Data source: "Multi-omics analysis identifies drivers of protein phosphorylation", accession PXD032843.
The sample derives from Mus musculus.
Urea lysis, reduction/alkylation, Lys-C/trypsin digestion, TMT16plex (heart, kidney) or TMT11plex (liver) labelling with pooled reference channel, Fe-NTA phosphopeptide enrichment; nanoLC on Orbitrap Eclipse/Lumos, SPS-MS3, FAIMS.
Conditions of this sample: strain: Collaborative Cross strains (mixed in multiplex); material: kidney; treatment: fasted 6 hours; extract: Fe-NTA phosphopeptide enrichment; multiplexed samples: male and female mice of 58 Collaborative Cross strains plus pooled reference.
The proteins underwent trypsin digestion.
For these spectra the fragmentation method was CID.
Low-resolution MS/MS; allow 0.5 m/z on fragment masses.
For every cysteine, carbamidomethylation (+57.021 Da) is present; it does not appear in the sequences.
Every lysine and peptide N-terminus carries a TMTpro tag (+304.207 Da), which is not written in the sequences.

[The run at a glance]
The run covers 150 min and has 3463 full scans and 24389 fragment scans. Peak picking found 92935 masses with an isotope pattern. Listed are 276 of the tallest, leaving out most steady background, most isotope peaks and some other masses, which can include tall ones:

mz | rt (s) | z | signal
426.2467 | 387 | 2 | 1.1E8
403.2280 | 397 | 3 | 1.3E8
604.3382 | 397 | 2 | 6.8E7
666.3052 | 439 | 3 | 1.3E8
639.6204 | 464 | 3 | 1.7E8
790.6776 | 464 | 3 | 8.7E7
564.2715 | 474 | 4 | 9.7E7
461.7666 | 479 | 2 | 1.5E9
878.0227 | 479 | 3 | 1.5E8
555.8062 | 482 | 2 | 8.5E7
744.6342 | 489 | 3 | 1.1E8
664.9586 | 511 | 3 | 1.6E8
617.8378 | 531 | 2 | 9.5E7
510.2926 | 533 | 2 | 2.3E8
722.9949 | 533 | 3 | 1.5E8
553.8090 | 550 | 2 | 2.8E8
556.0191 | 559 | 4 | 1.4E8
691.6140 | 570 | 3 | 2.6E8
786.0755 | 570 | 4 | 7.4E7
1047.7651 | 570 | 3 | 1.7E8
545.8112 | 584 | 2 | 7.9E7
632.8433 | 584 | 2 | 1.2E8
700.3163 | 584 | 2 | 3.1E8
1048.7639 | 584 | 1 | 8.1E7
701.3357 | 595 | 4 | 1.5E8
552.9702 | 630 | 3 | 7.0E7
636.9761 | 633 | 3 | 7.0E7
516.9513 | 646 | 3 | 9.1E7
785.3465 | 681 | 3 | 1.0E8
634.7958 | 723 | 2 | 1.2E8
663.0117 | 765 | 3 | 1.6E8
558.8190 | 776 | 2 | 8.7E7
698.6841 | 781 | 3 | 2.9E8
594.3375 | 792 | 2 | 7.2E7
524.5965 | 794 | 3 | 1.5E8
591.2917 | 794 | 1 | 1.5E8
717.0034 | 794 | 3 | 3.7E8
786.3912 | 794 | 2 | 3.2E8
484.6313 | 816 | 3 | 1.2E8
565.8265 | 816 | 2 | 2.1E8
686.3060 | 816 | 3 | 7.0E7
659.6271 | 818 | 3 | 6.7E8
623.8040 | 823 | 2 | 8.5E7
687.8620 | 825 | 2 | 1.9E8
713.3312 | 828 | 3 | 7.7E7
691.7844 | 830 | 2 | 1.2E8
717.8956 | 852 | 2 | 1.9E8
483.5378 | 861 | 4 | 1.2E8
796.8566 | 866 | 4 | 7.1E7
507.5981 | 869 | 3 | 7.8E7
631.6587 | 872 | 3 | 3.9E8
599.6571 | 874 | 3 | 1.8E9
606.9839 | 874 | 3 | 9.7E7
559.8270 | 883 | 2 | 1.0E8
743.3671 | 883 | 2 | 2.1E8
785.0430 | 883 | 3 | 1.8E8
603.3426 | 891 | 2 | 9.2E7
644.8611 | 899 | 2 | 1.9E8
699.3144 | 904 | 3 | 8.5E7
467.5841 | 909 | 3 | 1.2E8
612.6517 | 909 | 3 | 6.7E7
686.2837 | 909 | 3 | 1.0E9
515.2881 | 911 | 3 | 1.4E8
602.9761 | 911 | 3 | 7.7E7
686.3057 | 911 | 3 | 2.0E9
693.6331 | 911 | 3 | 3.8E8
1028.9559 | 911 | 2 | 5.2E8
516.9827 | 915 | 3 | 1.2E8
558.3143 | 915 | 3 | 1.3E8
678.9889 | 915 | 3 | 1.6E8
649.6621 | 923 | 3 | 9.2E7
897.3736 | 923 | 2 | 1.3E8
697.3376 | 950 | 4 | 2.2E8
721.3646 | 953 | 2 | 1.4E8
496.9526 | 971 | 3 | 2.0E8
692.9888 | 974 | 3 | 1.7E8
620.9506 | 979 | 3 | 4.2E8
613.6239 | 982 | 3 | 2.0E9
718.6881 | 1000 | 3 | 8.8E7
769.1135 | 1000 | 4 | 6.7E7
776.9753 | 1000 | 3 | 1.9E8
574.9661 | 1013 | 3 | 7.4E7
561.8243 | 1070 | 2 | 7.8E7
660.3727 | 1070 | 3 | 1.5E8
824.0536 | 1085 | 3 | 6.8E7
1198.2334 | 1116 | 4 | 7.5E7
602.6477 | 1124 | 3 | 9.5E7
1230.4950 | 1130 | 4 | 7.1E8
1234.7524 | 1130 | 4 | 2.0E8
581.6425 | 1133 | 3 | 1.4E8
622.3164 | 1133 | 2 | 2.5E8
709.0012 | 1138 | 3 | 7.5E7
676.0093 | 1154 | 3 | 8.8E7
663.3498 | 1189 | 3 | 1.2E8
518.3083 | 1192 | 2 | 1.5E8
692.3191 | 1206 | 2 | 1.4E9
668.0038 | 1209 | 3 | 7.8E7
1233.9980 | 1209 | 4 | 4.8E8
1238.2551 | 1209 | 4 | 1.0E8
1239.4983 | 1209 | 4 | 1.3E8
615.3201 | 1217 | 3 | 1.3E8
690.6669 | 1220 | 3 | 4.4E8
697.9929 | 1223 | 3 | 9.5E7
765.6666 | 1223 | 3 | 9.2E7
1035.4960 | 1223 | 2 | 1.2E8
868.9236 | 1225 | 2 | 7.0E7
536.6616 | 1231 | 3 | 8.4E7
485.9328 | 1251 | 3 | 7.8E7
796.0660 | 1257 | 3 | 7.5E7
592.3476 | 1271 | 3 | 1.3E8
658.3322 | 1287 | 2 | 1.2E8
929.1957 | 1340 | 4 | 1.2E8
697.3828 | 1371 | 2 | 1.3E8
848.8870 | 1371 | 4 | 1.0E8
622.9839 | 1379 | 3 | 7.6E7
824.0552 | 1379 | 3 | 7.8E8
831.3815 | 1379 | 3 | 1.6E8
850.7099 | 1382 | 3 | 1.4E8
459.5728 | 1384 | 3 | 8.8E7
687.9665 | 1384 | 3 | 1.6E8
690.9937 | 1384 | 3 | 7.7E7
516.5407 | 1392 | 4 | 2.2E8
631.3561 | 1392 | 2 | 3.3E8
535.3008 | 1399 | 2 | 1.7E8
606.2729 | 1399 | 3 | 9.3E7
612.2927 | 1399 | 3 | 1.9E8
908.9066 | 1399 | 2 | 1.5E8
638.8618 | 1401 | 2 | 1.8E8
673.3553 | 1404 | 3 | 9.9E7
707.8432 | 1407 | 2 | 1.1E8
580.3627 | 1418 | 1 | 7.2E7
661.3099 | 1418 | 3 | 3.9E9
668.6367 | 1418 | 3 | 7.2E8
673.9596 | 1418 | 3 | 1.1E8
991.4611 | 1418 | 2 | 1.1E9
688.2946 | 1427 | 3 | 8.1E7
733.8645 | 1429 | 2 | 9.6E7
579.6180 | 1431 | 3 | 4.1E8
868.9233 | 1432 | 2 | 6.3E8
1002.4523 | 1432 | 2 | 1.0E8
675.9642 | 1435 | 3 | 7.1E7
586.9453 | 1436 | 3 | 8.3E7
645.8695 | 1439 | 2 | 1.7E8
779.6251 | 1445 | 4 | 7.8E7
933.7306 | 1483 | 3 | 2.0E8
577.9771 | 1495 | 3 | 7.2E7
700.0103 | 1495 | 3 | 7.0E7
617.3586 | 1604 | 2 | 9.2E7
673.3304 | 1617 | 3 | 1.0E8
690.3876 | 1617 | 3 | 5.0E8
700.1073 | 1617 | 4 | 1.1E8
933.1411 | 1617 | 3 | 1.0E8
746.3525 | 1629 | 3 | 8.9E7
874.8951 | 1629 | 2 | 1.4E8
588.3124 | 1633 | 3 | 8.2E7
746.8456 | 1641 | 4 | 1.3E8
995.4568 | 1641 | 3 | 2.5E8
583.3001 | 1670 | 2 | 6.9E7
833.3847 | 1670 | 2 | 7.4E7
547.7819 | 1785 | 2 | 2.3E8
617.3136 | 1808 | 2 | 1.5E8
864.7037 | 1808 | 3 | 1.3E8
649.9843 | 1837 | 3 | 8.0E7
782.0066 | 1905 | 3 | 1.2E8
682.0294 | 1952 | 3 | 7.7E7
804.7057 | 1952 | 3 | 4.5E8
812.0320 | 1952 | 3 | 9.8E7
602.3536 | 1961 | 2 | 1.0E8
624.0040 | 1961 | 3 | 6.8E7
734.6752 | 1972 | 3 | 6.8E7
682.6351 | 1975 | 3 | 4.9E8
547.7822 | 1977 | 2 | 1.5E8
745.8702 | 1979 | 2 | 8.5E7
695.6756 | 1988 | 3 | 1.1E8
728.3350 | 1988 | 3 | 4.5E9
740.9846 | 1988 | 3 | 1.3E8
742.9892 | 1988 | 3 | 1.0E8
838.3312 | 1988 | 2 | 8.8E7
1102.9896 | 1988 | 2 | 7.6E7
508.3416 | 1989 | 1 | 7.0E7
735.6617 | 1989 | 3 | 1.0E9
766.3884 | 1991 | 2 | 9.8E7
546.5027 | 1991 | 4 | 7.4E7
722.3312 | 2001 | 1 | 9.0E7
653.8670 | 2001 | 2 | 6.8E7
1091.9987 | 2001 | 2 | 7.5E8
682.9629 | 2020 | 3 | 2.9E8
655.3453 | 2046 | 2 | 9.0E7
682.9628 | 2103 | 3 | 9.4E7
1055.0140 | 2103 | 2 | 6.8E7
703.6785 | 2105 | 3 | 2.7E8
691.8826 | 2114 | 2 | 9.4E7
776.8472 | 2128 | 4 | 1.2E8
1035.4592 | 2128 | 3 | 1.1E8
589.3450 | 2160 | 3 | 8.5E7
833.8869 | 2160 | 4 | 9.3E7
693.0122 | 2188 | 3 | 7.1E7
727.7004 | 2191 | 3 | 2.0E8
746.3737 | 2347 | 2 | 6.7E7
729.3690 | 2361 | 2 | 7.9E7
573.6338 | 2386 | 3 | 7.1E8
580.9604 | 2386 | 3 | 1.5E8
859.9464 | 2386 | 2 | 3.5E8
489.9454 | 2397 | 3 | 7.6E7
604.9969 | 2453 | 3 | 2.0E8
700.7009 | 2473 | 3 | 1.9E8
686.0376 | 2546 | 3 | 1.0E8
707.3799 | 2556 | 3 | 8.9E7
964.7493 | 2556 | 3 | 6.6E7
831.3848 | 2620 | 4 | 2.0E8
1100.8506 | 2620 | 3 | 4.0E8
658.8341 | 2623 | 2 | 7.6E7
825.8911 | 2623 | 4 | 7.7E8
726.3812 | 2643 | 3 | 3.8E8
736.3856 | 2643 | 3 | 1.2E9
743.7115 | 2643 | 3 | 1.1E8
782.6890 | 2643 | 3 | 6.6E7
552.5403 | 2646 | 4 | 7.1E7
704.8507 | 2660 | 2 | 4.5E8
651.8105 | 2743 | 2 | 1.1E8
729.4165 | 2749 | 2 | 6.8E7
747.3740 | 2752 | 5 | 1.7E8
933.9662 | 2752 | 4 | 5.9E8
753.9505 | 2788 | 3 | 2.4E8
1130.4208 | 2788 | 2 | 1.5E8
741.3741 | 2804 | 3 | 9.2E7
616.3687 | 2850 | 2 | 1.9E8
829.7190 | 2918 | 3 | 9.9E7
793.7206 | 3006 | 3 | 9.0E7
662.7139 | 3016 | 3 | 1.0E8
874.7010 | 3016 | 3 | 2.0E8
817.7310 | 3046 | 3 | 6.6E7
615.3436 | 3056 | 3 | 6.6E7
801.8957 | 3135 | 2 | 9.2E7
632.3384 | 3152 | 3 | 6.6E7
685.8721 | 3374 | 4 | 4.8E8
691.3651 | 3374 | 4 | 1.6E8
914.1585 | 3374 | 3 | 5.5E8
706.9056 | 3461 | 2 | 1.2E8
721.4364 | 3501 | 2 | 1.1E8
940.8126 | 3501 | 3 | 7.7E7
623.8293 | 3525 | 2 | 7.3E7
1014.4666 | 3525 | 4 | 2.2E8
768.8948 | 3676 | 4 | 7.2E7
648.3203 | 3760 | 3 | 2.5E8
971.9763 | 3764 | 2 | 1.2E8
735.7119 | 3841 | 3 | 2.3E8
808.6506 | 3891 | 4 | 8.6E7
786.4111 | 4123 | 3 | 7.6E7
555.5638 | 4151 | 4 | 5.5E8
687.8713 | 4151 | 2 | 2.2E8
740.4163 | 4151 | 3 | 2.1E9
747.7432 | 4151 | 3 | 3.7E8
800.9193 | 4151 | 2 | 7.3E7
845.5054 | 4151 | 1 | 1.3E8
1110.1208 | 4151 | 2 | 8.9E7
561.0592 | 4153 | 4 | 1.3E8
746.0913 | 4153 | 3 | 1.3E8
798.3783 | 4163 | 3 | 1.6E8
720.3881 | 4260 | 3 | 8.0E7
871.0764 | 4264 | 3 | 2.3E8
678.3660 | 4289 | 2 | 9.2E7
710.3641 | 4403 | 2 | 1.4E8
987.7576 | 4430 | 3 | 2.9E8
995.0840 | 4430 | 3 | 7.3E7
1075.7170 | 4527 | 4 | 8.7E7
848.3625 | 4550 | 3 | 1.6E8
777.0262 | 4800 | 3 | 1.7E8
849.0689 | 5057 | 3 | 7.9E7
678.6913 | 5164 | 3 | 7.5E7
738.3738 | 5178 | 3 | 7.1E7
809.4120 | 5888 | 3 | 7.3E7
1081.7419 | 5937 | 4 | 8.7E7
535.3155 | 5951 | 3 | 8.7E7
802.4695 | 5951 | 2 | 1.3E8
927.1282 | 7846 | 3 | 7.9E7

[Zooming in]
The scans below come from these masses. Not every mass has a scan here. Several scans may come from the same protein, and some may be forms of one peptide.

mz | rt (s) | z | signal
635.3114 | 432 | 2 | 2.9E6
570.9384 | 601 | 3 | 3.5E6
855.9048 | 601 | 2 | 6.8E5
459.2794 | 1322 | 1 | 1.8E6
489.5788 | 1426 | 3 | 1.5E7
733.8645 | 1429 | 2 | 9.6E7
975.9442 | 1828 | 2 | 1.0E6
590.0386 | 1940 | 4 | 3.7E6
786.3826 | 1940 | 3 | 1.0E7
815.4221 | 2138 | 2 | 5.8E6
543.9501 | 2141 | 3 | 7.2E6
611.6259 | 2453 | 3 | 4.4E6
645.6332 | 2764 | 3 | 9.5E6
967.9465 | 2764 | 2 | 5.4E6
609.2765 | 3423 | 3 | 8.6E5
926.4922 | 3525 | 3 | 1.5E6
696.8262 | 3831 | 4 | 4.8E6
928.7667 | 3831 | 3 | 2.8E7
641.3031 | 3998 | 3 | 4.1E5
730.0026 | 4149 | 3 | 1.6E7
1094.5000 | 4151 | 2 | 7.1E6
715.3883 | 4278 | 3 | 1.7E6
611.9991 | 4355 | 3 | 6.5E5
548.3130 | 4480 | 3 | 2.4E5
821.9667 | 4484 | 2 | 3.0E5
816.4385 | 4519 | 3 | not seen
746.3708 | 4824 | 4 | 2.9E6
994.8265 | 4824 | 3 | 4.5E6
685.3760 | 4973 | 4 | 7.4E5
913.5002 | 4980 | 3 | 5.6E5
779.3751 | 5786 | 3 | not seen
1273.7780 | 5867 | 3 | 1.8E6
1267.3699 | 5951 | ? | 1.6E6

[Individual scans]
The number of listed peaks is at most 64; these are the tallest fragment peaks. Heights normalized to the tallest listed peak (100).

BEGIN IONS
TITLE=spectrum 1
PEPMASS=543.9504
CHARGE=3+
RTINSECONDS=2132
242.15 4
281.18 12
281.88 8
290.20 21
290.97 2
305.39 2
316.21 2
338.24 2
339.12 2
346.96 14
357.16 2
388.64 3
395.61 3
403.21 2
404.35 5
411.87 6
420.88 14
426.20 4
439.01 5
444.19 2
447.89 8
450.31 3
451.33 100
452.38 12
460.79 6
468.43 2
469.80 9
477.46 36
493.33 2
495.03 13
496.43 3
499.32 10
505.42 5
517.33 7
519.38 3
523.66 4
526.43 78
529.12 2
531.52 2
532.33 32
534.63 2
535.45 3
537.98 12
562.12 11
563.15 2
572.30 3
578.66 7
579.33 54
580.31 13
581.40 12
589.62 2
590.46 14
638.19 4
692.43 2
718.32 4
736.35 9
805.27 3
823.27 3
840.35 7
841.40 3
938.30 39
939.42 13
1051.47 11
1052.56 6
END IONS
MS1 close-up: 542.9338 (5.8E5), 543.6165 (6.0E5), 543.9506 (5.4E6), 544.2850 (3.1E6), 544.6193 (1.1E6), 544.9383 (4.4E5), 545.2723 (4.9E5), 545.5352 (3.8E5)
Assignments:
y1	451.33
y2	579.33
y2^2+	290.20
y3	692.43
y3^2+	346.96
y4^2+	404.35
y5^2+	447.89
b3	736.35
b4	823.27
b5	938.30
b5^2+	469.80
b6	1051.47
b6^2+	526.43
b7^2+	590.46
b3-18	718.32
b4-18^2+	403.21
b5-98	840.35
b5-98^2+	420.88
b5-18^2+	460.79
b6-98^2+	477.46
b6-18^2+	517.33
p-18^3+	537.98
y1 iso1	452.38
y2 iso1	580.31
b5-98 iso1	841.40
b5 iso1	939.42
b6 iso1	1052.56
Candidate: S[Phospho]YTSDLQK (prob. 0.85); or SY[Phospho]TSDLQK (prob. 0.10)
Positional isomers that this scan does not fully resolve.
Protein: LIM domain only 7 (Lmo7, E9PYF4)

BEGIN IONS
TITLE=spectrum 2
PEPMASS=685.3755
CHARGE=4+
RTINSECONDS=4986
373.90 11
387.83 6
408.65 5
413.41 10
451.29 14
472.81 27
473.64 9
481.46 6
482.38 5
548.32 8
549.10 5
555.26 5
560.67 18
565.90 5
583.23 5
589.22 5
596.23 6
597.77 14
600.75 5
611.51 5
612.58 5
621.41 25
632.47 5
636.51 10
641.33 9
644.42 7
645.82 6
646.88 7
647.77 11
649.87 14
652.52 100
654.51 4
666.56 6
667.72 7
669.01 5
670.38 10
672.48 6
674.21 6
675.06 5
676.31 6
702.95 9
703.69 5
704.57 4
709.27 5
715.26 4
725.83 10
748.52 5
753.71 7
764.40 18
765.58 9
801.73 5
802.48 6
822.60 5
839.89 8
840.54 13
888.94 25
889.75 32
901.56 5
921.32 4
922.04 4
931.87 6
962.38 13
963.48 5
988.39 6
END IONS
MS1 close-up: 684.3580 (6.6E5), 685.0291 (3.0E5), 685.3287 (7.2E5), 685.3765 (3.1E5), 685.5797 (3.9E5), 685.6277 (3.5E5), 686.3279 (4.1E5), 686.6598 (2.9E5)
Assignments:
y1	451.29
y4^2+	373.90
y8^2+	597.77
y10^2+	702.95
y13^2+	840.54
y14^2+	888.94
b7	962.38
b7 iso1	963.48
Candidate: TAPVTSTPSSTPIPALS[Phospho]PPTK (prob. 0.95)
Protein: Pogo transposable element with ZNF domain (Pogz, Q8BZH4)

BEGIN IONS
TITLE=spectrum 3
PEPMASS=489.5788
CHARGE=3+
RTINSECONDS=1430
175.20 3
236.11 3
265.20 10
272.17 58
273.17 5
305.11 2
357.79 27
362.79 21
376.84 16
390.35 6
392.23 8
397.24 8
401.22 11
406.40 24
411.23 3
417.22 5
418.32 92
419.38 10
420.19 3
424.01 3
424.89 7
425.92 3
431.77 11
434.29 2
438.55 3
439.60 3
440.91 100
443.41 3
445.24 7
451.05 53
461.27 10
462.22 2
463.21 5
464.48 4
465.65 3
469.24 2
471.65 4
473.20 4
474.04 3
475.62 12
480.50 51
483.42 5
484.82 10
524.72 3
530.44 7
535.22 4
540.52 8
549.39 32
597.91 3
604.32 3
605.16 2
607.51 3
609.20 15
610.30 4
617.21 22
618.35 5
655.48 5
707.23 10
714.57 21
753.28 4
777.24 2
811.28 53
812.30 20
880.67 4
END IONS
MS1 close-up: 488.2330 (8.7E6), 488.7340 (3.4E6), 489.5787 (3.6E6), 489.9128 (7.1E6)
Assignments:
y1	175.20
y2	272.17
y3	401.22
y5	617.21
y6^2+	357.79
b1	418.32
b6^2+	469.24
y7-98^2+	392.23
b4-98	655.48
b5-98^2+	376.84
b7-98^2+	484.82
b8-98^2+	549.39
b9-98^2+	597.91
a1	390.35
a2	461.27
y8-98^2+ or y7^2+	440.91
b1 iso1	419.38
y5 iso1	618.35
Candidate: LAPS[Phospho]PSEEPR (prob. 0.99)
Protein: LIM domain only 7 (Lmo7, E9PYF4)

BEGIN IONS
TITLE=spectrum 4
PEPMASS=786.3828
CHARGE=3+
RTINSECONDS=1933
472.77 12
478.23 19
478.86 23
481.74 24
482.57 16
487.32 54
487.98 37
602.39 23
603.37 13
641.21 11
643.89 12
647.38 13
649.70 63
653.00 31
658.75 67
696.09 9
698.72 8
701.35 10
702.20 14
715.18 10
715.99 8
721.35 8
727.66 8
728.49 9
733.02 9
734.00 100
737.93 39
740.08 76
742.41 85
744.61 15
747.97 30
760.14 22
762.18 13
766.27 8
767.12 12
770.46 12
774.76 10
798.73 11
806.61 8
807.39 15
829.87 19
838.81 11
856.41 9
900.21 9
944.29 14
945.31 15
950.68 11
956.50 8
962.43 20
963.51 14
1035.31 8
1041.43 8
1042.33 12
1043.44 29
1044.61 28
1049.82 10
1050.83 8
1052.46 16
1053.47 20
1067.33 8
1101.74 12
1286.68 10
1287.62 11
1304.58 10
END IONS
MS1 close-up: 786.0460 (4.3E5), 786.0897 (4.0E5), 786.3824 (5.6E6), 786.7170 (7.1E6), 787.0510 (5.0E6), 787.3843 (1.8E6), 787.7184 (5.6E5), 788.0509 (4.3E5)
Assignments:
y5	602.39
y8	1053.47
y10^2+	641.21
y11^2+	698.72
b3	647.38
b6	962.43
b6^2+	481.74
b9	1304.58
b9^2+	653.00
y8-18	1035.31
y8-98^2+	478.23
b9-18	1286.68
b6 iso1	963.51
Candidate: RGESLDNLDS[Phospho]QRPGSWR (prob. 0.85); or RGESLDNLDSQRPGS[Phospho]WR (prob. 0.10)
Positional isomers that this scan does not fully resolve.
Protein: LIM domain only 7 (Lmo7, E9PYF4)

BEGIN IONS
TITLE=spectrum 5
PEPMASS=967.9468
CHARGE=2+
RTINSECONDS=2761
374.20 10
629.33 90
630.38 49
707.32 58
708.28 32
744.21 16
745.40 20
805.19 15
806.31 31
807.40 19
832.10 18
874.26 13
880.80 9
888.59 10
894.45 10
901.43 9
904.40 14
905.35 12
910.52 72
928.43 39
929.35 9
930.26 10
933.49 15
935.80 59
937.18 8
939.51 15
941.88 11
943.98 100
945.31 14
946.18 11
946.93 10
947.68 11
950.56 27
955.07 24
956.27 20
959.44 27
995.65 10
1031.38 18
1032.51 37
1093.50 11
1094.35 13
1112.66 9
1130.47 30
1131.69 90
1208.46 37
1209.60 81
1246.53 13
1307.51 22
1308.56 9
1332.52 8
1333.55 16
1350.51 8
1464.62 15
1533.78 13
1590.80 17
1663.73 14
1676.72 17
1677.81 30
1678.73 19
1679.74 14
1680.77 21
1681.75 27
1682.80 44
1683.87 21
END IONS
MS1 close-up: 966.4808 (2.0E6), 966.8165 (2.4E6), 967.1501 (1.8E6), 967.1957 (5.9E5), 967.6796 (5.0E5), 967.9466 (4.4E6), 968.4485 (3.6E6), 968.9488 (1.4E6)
Assignments:
y5	629.33
y6	744.21
y9	1031.38
y10	1130.47
y12	1332.52
b4	805.19
b5	904.40
b4-98	707.32
b5-98	806.31
b8-98	1093.50
b9-98	1208.46
b10-98	1307.51
y5 iso1	630.38
b4-98 iso1	708.28
b5-98 iso1	807.40
b10-98 iso1	1308.56
Candidate: S[Phospho]MSDVSAEDVQNLR (prob. 0.80); or SMS[Phospho]DVSAEDVQNLR (prob. 0.20)
Positional isomers that this scan does not fully resolve.
Protein: LIM domain only 7 (Lmo7, E9PYF4)

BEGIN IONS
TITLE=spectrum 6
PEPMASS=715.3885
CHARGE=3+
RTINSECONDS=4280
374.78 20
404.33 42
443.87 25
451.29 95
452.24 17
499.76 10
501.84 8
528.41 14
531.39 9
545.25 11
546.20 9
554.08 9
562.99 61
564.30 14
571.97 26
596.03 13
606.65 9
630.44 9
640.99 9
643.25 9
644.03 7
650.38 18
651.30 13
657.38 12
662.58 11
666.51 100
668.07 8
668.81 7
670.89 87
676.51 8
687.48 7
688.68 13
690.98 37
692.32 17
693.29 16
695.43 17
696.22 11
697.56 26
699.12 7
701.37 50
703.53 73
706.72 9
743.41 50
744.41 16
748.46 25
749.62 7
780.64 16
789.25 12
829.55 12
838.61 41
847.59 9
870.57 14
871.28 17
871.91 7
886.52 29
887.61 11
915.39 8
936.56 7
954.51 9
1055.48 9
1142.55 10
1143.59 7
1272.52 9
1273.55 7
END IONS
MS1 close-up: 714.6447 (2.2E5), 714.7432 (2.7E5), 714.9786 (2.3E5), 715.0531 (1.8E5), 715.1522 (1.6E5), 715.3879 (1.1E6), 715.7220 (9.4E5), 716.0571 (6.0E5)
Assignments:
y1	451.29
y2	564.30
y4	748.46
y4^2+	374.78
y5	915.39
y6^2+	501.84
y7^2+	545.25
y8^2+	596.03
y10^2+	701.37
b1	404.33
b3	630.44
b4	743.41
b6	954.51
b7	1055.48
b7^2+	528.41
b8	1142.55
b8^2+	571.97
b10^2+	699.12
b13^2+	847.59
b6-18	936.56
b8-18^2+	562.99
b13-18^2+	838.61
y1 iso1	452.24
b4 iso1	744.41
y4 iso1	749.62
b8 iso1	1143.59
Candidate: VPELPNTSSS[Phospho]PSLK (prob. 0.85); or VPELPNTSS[Phospho]SPSLK (prob. 0.10)
Positional isomers that this scan does not fully resolve.
Protein: Transcription factor SOX-13 (Sox13, Q04891)

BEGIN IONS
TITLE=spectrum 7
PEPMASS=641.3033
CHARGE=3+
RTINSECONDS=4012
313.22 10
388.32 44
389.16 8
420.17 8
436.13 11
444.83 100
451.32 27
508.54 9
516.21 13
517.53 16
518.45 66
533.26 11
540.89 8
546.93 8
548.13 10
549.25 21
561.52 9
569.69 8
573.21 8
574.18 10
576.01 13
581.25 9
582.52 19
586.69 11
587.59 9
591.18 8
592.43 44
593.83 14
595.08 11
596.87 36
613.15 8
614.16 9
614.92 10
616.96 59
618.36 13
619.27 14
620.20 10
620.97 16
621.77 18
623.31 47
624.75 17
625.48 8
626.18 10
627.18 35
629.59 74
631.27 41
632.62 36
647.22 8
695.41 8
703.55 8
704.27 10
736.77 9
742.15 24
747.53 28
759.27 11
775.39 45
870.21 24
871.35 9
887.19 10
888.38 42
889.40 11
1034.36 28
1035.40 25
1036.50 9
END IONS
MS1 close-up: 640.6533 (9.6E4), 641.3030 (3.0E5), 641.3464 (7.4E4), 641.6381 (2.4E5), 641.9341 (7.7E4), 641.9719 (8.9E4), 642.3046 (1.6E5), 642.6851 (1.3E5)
Assignments:
y4	516.21
y5	631.27
y6	759.27
y7	887.19
y8	1034.36
y9^2+	574.18
y11^2+	695.41
b1	420.17
b3	647.22
b4	775.39
b5	888.38
b6^2+	518.45
b7^2+	582.52
b10^2+	747.53
y5-18	613.15
y5-17	614.16
b7-18^2+	573.21
a3	619.27
b2 or y5-98	533.26
b5 iso1	889.40
Candidate: DLNQLFQQDSSS[Phospho]R (prob. 0.55); or DLNQLFQQDSS[Phospho]SR (prob. 0.35); or DLNQLFQQDS[Phospho]SSR (prob. 0.10)
Positional isomers that this scan does not fully resolve.
Protein: ELKS/Rab6-interacting/CAST family member 1 (Erc1, Q99MI1)

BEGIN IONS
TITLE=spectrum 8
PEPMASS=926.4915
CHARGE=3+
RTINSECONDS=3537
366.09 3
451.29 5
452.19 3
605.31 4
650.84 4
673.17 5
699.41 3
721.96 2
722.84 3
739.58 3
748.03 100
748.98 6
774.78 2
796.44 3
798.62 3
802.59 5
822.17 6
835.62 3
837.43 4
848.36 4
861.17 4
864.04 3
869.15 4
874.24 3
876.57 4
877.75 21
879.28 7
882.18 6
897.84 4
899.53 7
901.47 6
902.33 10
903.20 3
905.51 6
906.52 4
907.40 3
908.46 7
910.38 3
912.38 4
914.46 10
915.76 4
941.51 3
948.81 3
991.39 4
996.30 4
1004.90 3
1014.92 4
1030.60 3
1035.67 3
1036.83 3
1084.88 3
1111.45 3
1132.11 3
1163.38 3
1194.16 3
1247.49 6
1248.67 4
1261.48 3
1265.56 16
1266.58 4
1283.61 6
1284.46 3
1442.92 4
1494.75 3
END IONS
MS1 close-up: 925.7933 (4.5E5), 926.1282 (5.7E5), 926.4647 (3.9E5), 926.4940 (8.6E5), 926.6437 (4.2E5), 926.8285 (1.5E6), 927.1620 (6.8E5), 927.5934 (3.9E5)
Assignments:
y1	451.29
y10^2+	699.41
y11	1494.75
y11^2+	748.03
y12^2+	798.62
b5	796.44
b10	1283.61
b10-18	1265.56
b15-18^2+	877.75
b10-18 iso1	1266.58
b10 iso1	1284.46
Candidate: GAS[Phospho]PVTPSTTPPPPTDPQLTK (prob. 0.85); or something unlisted (prob. 0.15)
Protein: Centrosomal protein of 170 kDa protein B (Cep170b, Q80U49)

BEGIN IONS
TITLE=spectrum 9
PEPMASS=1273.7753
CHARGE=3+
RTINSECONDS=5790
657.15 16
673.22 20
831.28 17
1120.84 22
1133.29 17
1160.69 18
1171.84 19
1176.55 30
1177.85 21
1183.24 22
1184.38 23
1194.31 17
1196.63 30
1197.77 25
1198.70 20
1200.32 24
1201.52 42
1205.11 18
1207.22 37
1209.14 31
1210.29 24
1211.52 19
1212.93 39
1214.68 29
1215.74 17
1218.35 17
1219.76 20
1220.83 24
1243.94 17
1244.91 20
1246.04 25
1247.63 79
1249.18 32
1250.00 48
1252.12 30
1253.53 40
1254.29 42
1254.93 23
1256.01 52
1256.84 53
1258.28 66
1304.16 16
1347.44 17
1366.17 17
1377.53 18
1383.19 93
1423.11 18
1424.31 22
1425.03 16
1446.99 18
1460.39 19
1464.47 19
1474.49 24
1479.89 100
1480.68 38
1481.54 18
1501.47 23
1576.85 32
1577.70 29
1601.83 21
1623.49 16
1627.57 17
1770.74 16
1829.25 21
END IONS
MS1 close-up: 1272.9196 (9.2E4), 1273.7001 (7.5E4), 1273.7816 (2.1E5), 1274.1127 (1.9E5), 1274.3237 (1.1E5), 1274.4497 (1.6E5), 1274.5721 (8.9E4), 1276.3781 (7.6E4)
Assignments: no ion series assigned
Candidate: no peptide assigned

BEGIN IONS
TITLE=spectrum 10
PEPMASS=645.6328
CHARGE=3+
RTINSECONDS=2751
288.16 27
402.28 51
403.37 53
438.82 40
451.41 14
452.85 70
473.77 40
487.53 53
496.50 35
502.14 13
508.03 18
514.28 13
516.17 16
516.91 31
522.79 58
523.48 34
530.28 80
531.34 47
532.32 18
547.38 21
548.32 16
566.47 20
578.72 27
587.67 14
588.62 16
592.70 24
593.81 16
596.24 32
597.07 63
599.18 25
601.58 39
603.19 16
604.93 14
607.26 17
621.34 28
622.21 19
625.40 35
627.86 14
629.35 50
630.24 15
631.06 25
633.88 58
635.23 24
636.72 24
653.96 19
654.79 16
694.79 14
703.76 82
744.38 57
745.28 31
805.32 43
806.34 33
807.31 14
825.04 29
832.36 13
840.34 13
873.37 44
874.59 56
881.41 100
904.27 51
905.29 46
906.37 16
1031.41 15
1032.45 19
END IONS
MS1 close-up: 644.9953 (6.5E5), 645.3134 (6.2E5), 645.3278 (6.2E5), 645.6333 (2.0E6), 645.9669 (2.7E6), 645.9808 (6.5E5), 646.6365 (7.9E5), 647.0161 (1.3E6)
Assignments:
y2	288.16
y3	402.28
y4	530.28
y5	629.35
y6	744.38
y7	873.37
y9	1031.41
y9^2+	516.17
b2	603.19
b4	805.32
b5	904.27
b8^2+	596.24
b9^2+	653.96
b10^2+	703.76
b7-18^2+	522.79
b8-98^2+	547.38
b9-98^2+	604.93
b13-98^2+	832.36
y5 iso1	630.24
y6 iso1	745.28
Candidate: S[Phospho]MSDVSAEDVQNLR (prob. 0.55); or SMS[Phospho]DVSAEDVQNLR (prob. 0.45)
Positional isomers that this scan does not fully resolve.
Protein: LIM domain only 7 (Lmo7, E9PYF4)

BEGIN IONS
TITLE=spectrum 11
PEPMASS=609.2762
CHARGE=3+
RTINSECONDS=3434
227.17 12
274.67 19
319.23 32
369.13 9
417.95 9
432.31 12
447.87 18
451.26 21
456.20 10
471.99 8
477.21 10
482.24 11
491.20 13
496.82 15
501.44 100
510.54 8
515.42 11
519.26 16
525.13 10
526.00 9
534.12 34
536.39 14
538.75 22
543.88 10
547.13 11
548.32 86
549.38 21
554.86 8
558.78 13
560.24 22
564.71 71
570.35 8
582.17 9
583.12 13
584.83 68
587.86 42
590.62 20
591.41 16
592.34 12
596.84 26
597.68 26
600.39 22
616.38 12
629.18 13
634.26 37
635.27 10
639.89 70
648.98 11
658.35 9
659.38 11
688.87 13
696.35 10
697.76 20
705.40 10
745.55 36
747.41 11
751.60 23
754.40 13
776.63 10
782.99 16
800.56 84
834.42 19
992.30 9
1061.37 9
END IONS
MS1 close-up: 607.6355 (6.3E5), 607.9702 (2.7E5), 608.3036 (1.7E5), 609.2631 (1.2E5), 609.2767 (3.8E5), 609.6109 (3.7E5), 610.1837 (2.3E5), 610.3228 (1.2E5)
Assignments:
y3	319.23
y4	432.31
y5	519.26
y6	634.26
y7	747.41
y8	834.42
y8^2+	417.95
y9^2+	482.24
b5	992.30
b7^2+	596.84
b9^2+	697.76
b10^2+	754.40
b11^2+	782.99
b6-18	1061.37
b6-98^2+	491.20
b7-18^2+	587.86
b9-98^2+	648.98
b10-98^2+	705.40
b10-18^2+	745.55
y6 iso1	635.27
Candidate: EDS[Phospho]FESLDSLGSR (prob. 0.99)
Protein: LIM domain only 7 (Lmo7, E9PYF4)

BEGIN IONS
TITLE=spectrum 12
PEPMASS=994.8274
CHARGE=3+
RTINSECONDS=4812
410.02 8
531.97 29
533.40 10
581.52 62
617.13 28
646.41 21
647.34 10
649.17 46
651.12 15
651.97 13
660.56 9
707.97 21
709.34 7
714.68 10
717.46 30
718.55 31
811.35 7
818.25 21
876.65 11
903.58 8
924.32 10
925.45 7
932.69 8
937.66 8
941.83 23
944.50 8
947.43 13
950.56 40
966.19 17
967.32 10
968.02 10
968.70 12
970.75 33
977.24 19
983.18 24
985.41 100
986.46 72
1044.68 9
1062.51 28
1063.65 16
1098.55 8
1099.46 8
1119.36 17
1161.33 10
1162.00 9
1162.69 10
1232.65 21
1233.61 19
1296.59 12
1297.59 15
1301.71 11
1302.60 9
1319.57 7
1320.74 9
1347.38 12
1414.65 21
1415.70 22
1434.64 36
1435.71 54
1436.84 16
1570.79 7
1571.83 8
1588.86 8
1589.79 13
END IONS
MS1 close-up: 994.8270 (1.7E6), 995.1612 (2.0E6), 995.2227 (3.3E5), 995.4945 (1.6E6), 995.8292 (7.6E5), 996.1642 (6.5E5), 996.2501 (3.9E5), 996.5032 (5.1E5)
Assignments:
y9	985.41
y10	1098.55
y12	1296.59
y12^2+	649.17
b2	533.40
b3	646.41
b4	717.46
b6	947.43
b7	1062.51
b8^2+	581.52
b9	1232.65
b10	1319.57
b23^2+	1347.38
b10-18	1301.71
b11-18	1414.65
b13-98	1588.86
b16-98^2+	950.56
b3 iso1	647.34
y9 iso1	986.46
b7 iso1	1063.65
b9 iso1	1233.61
b10-18 iso1	1302.60
Candidate: EVIATEDVASLSS[Phospho]PTLPSSSLSHDR (prob. 0.75); or EVIATEDVASLS[Phospho]SPTLPSSSLSHDR (prob. 0.20)
Positional isomers that this scan does not fully resolve.
Protein: LIM domain only 7 (Lmo7, E9PYF4)

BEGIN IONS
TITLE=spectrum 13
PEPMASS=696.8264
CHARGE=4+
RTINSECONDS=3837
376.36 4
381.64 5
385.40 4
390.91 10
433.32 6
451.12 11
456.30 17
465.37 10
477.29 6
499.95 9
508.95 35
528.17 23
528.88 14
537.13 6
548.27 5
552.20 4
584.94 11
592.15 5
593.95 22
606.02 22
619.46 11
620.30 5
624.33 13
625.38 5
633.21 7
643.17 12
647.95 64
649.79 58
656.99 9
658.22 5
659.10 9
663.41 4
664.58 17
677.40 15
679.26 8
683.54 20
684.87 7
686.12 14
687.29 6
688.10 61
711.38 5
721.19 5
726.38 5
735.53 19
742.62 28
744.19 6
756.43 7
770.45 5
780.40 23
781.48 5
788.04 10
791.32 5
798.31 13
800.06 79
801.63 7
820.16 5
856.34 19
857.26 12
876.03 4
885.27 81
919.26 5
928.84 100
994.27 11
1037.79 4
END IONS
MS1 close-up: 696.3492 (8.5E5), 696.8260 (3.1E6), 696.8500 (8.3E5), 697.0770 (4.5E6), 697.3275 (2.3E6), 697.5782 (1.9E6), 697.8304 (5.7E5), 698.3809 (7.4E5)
Assignments:
y3	385.40
y4	552.20
y10^2+	548.27
y11^2+	606.02
y14^2+	742.62
y15^2+	800.06
y16^2+	856.34
y17^2+	885.27
y18^2+	928.84
y18^3+	619.46
y19^2+	994.27
b1	376.36
b2	477.29
b3	624.33
b4	711.38
b5	798.31
b7^2+	508.95
b13^2+	788.04
b5-18	780.40
b12-18^2+	735.53
b3 iso1	625.38
b5-18 iso1	781.48
Candidate: ATFSSMSGLDSVSDSGEGRGS[Phospho]PLR (prob. 0.85); or ATFSSMSGLDSVSDS[Phospho]GEGRGSPLR (prob. 0.10)
Positional isomers that this scan does not fully resolve.
Protein: LIM domain only 7 (Lmo7, E9PYF4)

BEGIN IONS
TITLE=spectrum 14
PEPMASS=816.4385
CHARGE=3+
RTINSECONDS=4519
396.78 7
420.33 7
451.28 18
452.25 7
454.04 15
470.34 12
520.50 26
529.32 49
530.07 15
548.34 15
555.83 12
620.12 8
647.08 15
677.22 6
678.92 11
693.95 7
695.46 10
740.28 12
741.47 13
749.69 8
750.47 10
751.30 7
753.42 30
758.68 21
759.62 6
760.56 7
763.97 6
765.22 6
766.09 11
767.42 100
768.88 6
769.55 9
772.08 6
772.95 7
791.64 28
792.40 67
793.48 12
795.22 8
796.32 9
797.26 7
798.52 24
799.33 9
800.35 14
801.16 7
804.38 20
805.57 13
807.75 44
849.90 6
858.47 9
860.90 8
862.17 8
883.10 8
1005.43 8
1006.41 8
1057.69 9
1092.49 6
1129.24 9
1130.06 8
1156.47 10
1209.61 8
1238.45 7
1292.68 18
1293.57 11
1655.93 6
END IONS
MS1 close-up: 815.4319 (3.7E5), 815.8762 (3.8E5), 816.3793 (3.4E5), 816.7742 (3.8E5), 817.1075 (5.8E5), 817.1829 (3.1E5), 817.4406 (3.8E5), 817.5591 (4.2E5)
Assignments:
y4	470.34
y7	792.40
y7^2+	396.78
y10	1057.69
y10^2+	529.32
y11	1238.45
y11^2+	620.12
b6^2+	420.33
b9^2+	555.83
b10	1209.61
b14	1655.93
y6-18	677.22
b9-18	1092.49
b11-98	1292.68
b11-98^2+	647.08
y10-18^2+ or b8^2+	520.50
y6 or b12-98^2+	695.46
b5 or y14^2+	740.28
y7 iso1	793.48
b11-98 iso1	1293.57
Candidate: IGPPAVEAAVT[Phospho]PPAPPQPTPR (prob. 0.90)
Protein: Transcription factor Sp2 (Sp2, Q9D2H6)

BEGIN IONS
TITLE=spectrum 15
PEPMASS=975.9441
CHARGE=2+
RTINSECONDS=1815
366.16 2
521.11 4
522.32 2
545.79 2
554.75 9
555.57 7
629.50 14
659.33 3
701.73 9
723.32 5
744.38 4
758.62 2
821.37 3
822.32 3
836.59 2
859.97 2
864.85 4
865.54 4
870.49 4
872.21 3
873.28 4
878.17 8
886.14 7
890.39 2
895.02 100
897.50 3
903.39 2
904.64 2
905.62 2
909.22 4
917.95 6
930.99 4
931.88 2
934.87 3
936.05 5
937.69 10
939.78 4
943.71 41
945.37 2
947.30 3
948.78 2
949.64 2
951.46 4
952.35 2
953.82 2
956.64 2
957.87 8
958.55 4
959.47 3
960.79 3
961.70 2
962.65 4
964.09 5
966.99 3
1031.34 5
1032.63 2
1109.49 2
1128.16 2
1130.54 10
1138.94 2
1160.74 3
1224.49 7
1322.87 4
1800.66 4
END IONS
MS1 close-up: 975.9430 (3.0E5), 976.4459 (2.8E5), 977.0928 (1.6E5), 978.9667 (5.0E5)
Assignments:
y5	629.50
y6	744.38
y7	873.28
y9	1031.34
y10	1130.54
b4	821.37
b2-18	521.11
b4-98	723.32
b6-98	909.22
b8-98	1109.49
b9-98	1224.49
p-18^2+	966.99
Candidate: SM[Oxidation]S[Phospho]DVSAEDVQNLR (prob. 0.45); or S[Phospho]M[Oxidation]SDVSAEDVQNLR (prob. 0.45)
Positional isomers that this scan does not fully resolve.
Protein: LIM domain only 7 (Lmo7, E9PYF4)

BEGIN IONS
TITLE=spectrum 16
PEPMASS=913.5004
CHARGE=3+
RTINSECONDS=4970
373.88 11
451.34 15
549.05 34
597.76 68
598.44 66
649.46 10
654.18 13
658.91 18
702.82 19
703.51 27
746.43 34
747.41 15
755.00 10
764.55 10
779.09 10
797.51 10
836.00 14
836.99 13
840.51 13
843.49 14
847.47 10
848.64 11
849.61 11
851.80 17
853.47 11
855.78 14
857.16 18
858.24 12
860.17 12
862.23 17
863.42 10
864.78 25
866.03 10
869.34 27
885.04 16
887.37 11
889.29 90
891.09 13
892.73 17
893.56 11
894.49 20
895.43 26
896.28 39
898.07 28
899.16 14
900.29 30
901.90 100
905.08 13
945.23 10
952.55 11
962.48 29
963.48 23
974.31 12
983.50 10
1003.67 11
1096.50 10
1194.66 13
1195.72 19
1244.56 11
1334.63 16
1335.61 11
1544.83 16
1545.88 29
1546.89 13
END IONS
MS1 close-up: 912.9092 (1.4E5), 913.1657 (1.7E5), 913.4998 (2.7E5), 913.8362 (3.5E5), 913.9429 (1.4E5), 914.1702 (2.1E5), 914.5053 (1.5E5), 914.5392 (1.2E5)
The same neutral mass as scan 2, at another charge and at about the same time. The peaks in common include that scan's b7, y1, y4^2+, y8^2+, y10^2+, y13^2+ and y14^2+.
Assignments:
y1	451.34
y3	649.46
y4	746.43
y4^2+	373.88
y8	1194.66
y8^2+	597.76
y10^2+	702.82
y13^2+	840.51
y14^2+	889.29
y16^2+	983.50
b7	962.48
b11	1334.63
b13	1544.83
b15^2+	857.16
y5-18	895.43
b6-18	843.49
b11-18^2+	658.91
y8-98^2+ or y7^2+	549.05
y10-98^2+ or y9^2+	654.18
y4 iso1	747.41
b7 iso1	963.48
b11 iso1	1335.61
Candidate: TAPVTSTPSSTPIPALS[Phospho]PPTK (prob. 0.99)
Protein: Pogo transposable element with ZNF domain (Pogz, Q8BZH4)

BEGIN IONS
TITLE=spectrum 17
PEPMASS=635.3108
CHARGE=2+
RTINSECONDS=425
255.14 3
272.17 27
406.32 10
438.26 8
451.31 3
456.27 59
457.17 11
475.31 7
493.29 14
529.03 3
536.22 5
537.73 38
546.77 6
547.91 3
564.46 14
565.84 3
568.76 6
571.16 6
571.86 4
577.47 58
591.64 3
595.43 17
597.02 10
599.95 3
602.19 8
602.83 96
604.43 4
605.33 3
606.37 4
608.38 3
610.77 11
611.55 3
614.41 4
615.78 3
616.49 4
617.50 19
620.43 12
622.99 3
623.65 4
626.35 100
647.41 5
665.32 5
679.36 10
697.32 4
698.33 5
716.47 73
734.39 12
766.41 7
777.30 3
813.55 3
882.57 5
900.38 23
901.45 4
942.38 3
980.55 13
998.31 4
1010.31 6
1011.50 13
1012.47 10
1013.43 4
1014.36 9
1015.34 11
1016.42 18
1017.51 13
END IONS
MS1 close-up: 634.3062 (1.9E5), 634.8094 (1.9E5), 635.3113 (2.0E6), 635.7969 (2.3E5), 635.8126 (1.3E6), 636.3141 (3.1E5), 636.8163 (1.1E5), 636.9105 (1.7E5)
Assignments:
y2	272.17
y4	536.22
y7	777.30
b1	406.32
b2	493.29
b4	647.41
b5	734.39
b7	998.31
y2-17	255.14
y4-98	438.26
y7-98	679.36
y8-98	766.41
b2-18	475.31
b5-18	716.47
b6-18	813.55
b7-98	900.38
b7-18	980.55
p-18^2+	626.35
b7-98 iso1	901.45
Candidate: TSPGSPS[Phospho]PR (prob. 0.70); or TSPGS[Phospho]PSPR (prob. 0.30)
Positional isomers that this scan does not fully resolve.
Protein: LIM domain only 7 (Lmo7, E9PYF4)

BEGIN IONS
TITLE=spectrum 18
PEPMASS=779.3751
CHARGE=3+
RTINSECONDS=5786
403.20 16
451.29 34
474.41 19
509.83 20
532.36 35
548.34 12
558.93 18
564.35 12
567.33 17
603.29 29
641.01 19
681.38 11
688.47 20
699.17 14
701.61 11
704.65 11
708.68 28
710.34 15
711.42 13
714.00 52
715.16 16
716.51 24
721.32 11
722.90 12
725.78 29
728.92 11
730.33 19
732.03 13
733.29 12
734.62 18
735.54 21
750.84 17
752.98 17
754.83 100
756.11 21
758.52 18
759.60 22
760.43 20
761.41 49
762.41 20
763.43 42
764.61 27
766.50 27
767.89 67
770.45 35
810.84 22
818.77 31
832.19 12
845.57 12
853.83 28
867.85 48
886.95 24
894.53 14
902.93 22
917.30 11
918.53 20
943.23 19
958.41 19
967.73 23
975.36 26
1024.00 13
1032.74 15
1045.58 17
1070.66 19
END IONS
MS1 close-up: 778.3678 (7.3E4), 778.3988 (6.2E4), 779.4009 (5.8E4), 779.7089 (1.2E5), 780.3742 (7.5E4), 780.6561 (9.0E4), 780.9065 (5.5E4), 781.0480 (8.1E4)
Assignments:
y3	403.20
y4	532.36
y5	603.29
y6	716.51
y12^2+	710.34
b7	1045.58
b13^2+	867.85
b14^2+	902.93
b15^2+	967.73
b16^2+	1024.00
b9-98^2+	567.33
b10-98^2+	641.01
b13-98^2+	818.77
b15-98^2+	918.53
b16-98^2+	975.36
b17-98^2+	1032.74
a2	451.29
a3	564.35
y8 or b15-18^2+	958.41
Candidate: SSLS[Phospho]SAQADFNQLAELDR (prob. 0.40); or SSLSS[Phospho]AQADFNQLAELDR (prob. 0.20); or SS[Phospho]LSSAQADFNQLAELDR (prob. 0.15); or S[Phospho]SLSSAQADFNQLAELDR (prob. 0.10)
Positional isomers that this scan does not fully resolve.
Protein: Spectrin alpha chain, non-erythrocytic 1 (Sptan1, P16546)

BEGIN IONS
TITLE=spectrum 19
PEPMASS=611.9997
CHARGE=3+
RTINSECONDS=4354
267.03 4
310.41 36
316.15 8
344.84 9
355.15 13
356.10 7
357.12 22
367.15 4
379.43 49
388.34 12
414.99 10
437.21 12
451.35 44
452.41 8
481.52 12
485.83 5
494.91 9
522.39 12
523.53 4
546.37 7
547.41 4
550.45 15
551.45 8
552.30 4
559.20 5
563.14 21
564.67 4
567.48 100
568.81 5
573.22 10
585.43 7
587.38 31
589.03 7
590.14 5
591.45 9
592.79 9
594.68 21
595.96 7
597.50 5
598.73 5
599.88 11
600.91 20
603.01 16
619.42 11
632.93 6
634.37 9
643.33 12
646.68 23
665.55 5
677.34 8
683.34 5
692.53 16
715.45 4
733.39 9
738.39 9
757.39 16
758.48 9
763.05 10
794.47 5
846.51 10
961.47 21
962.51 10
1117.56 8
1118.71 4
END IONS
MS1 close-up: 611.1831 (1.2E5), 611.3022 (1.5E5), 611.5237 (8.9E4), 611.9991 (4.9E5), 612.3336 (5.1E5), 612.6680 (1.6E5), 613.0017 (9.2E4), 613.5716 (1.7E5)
Assignments:
y1	451.35
y2	522.39
y3	619.42
y3^2+	310.41
y5^2+	437.21
y6^2+	494.91
y8^2+	594.68
b4	733.39
b5	846.51
b6	961.47
b6^2+	481.52
b10^2+	692.53
y4-98^2+	344.84
y5-98^2+	388.34
y6-18^2+	485.83
b4-18	715.45
b5-18^2+	414.99
b8-98	1117.56
b10-18^2+	683.34
y1 iso1	452.41
y2 iso1	523.53
b6 iso1	962.51
b8-98 iso1	1118.71
Candidate: DLISLDSS[Phospho]PAK (prob. 0.80); or DLISLDS[Phospho]SPAK (prob. 0.15)
Positional isomers that this scan does not fully resolve.
Protein: Transcription factor SOX-13 (Sox13, Q04891)

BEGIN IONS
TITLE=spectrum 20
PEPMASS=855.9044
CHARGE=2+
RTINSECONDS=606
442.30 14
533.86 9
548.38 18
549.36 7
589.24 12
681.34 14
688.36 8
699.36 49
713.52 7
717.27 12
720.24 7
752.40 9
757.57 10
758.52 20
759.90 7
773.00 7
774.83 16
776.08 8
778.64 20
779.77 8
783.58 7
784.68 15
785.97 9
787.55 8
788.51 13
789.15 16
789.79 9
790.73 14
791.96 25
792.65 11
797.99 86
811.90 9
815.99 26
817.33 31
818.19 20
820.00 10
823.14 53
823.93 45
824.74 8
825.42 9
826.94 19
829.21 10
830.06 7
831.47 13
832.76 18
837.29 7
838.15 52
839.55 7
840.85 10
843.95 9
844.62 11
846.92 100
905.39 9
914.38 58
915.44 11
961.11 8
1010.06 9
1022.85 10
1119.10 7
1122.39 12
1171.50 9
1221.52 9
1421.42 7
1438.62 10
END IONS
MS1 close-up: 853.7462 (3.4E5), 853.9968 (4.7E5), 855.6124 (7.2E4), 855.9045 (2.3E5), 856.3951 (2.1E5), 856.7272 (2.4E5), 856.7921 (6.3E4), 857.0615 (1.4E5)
Assignments:
y5	589.24
y6	688.36
y7	817.33
y8	914.38
b1	442.30
b7	1122.39
b8	1221.52
b10	1421.42
y11-98	1171.50
b4-98	699.36
b11-98	1438.62
p-18^2+	846.92
y7 iso1	818.19
y8 iso1	915.44
Candidate: HTSS[Phospho]PEVVAEDR (prob. 0.85); or HTS[Phospho]SPEVVAEDR (prob. 0.10)
Positional isomers that this scan does not fully resolve.
Protein: Rho family-interacting cell polarization regulator 1 (Ripor1, Q68FE6)

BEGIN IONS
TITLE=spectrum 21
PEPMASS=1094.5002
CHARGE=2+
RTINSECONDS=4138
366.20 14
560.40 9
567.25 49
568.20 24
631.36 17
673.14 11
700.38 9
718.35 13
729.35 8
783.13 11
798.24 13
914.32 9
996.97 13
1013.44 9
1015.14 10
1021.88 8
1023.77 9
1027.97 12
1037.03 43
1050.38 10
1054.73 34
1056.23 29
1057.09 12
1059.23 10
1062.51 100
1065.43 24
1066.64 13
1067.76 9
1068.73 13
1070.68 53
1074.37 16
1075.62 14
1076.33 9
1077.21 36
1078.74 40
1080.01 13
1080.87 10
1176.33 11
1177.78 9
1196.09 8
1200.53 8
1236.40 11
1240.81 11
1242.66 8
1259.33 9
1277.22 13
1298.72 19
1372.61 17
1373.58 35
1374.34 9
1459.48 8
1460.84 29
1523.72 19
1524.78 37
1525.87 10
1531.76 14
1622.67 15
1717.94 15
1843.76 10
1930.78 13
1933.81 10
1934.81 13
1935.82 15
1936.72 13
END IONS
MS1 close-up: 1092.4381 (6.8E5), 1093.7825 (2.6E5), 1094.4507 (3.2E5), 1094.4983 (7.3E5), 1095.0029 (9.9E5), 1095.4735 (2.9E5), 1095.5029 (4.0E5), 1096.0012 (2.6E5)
Assignments:
y5	567.25
y7	783.13
y9	1013.44
y10	1176.33
y12	1372.61
y13	1459.48
b3	729.35
b2-98	560.40
b3-98	631.36
b4-98	718.35
b4-18	798.24
b6-98	914.32
b11-98	1523.72
y5 iso1	568.20
Candidate: S[Phospho]WASPVYTETDGTFSR (prob. 0.90)
Protein: a variant or close relative of LIM domain only 7 (Lmo7, E9PYF4)

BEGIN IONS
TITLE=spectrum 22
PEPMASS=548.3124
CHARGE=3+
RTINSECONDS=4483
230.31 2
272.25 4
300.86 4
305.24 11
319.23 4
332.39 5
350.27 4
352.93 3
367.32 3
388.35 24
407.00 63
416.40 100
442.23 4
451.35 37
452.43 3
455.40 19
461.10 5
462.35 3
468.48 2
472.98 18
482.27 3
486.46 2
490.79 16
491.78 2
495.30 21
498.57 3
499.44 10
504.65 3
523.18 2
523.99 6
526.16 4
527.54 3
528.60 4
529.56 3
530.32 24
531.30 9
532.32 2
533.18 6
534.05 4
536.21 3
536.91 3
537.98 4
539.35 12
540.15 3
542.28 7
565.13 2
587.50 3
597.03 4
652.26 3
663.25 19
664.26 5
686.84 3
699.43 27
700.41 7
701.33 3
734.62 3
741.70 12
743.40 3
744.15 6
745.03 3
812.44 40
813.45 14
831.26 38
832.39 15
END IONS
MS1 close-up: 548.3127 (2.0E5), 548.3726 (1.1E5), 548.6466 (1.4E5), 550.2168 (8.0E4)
Assignments:
y2	272.25
y5	663.25
y7	831.26
y7^2+	416.40
y8^2+	472.98
b4	699.43
b5	812.44
b6^2+	455.40
b7^2+	490.79
b8^2+	539.35
b8-18^2+	530.32
b5^2+ or y7-18^2+	407.00
y5 iso1	664.26
b4 iso1	700.41
b5 iso1	813.45
y7 iso1	832.39
Candidate: TPPVLPAPLT[Phospho]PR (prob. 0.99)
Protein: Centrosomal protein of 170 kDa protein B (Cep170b, Q80U49)

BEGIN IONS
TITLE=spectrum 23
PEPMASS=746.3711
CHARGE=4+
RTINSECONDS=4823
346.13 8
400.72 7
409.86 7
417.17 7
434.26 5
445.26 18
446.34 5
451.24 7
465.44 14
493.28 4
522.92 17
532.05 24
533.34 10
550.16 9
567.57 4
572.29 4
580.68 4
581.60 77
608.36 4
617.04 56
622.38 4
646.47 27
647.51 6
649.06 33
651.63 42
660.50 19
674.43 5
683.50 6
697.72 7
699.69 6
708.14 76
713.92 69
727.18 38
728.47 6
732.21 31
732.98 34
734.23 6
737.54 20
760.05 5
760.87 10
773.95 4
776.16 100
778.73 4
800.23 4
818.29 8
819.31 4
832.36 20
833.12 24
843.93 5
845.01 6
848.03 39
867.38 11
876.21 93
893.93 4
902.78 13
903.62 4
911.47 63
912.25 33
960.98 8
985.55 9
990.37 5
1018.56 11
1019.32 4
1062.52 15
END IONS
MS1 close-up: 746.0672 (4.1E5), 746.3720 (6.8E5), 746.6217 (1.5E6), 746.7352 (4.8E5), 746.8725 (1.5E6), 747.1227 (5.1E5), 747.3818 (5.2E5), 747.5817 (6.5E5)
Assignments:
y9	985.55
y12^2+	649.06
y13^2+	732.21
y14^2+	776.16
y15^2+	832.36
y16^2+	876.21
y17^2+	911.47
y18^2+	960.98
y19^2+	1018.56
b1	434.26
b2	533.34
b3	646.47
b5	818.29
b7	1062.52
b7^2+	532.05
b10^2+	660.50
b12^2+	760.87
y13-98^2+	683.50
b15-98^2+	893.93
y16-17^2+ or y16-18^2+	867.38
b3 iso1	647.51
b5 iso1	819.31
Candidate: EVIATEDVASLSS[Phospho]PTLPSSSLSHDR (prob. 0.90)
Protein: LIM domain only 7 (Lmo7, E9PYF4)

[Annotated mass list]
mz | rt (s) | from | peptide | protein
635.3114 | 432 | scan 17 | TSPGSPS[Phospho]PR (site uncertain) | Lmo7
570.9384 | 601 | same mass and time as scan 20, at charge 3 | HTSS[Phospho]PEVVAEDR (site uncertain) | Ripor1
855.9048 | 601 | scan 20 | HTSS[Phospho]PEVVAEDR (site uncertain) | Ripor1
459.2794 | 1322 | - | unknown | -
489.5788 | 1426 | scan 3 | LAPS[Phospho]PSEEPR | Lmo7
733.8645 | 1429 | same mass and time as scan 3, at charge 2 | LAPS[Phospho]PSEEPR | Lmo7
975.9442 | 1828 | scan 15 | SM[Oxidation]S[Phospho]DVSAEDVQNLR (site uncertain) | Lmo7
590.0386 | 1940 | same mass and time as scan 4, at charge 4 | RGESLDNLDS[Phospho]QRPGSWR (site uncertain) | Lmo7
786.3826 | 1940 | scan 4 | RGESLDNLDS[Phospho]QRPGSWR (site uncertain) | Lmo7
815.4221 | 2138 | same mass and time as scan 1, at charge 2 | S[Phospho]YTSDLQK (site uncertain) | Lmo7
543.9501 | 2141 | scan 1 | S[Phospho]YTSDLQK (site uncertain) | Lmo7
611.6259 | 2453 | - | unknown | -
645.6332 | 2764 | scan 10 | S[Phospho]MSDVSAEDVQNLR (site uncertain) | Lmo7
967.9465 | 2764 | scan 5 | S[Phospho]MSDVSAEDVQNLR (site uncertain) | Lmo7
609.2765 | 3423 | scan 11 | EDS[Phospho]FESLDSLGSR | Lmo7
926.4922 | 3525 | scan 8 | GAS[Phospho]PVTPSTTPPPPTDPQLTK | Cep170b
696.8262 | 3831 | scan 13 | ATFSSMSGLDSVSDSGEGRGS[Phospho]PLR (site uncertain) | Lmo7
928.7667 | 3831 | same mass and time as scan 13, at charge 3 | ATFSSMSGLDSVSDSGEGRGS[Phospho]PLR (site uncertain) | Lmo7
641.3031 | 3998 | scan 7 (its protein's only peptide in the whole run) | DLNQLFQQDSSS[Phospho]R (site uncertain) | Erc1 (rests on one peptide)
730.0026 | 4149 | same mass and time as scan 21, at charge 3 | S[Phospho]WASPVYTETDGTFSR | a variant or close relative of Lmo7
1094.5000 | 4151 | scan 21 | S[Phospho]WASPVYTETDGTFSR | a variant or close relative of Lmo7
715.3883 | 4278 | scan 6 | VPELPNTSSS[Phospho]PSLK (site uncertain) | Sox13
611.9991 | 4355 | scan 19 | DLISLDSS[Phospho]PAK (site uncertain) | Sox13
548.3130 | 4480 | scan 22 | TPPVLPAPLT[Phospho]PR | Cep170b
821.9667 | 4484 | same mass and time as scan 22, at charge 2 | TPPVLPAPLT[Phospho]PR | Cep170b
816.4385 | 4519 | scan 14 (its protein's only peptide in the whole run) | IGPPAVEAAVT[Phospho]PPAPPQPTPR | Sp2 (rests on one peptide)
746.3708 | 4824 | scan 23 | EVIATEDVASLSS[Phospho]PTLPSSSLSHDR | Lmo7
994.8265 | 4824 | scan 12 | EVIATEDVASLSS[Phospho]PTLPSSSLSHDR (site uncertain) | Lmo7
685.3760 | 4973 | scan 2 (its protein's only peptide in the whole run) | TAPVTSTPSSTPIPALS[Phospho]PPTK | Pogz (rests on one peptide)
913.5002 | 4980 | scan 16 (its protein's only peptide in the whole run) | TAPVTSTPSSTPIPALS[Phospho]PPTK | Pogz (rests on one peptide)
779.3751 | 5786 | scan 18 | SSLS[Phospho]SAQADFNQLAELDR (site uncertain) | Sptan1
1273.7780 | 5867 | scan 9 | unknown | -
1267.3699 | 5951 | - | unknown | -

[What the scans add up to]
- Scans 1, 3, 4, 5, 10, 11, 12, 13, 15, 17, 21 and 23: 9 peptides of LIM domain only 7 (Lmo7, E9PYF4) or of its close relatives.
- Scans 6 and 19: 2 peptides of Transcription factor SOX-13 (Sox13, Q04891). These scans cover residues 293-306 and 371-381 of its 613 residues.
- Scans 8 and 22: 2 peptides of Centrosomal protein of 170 kDa protein B (Cep170b, Q80U49). These scans cover residues 520-552 of its 1574 residues.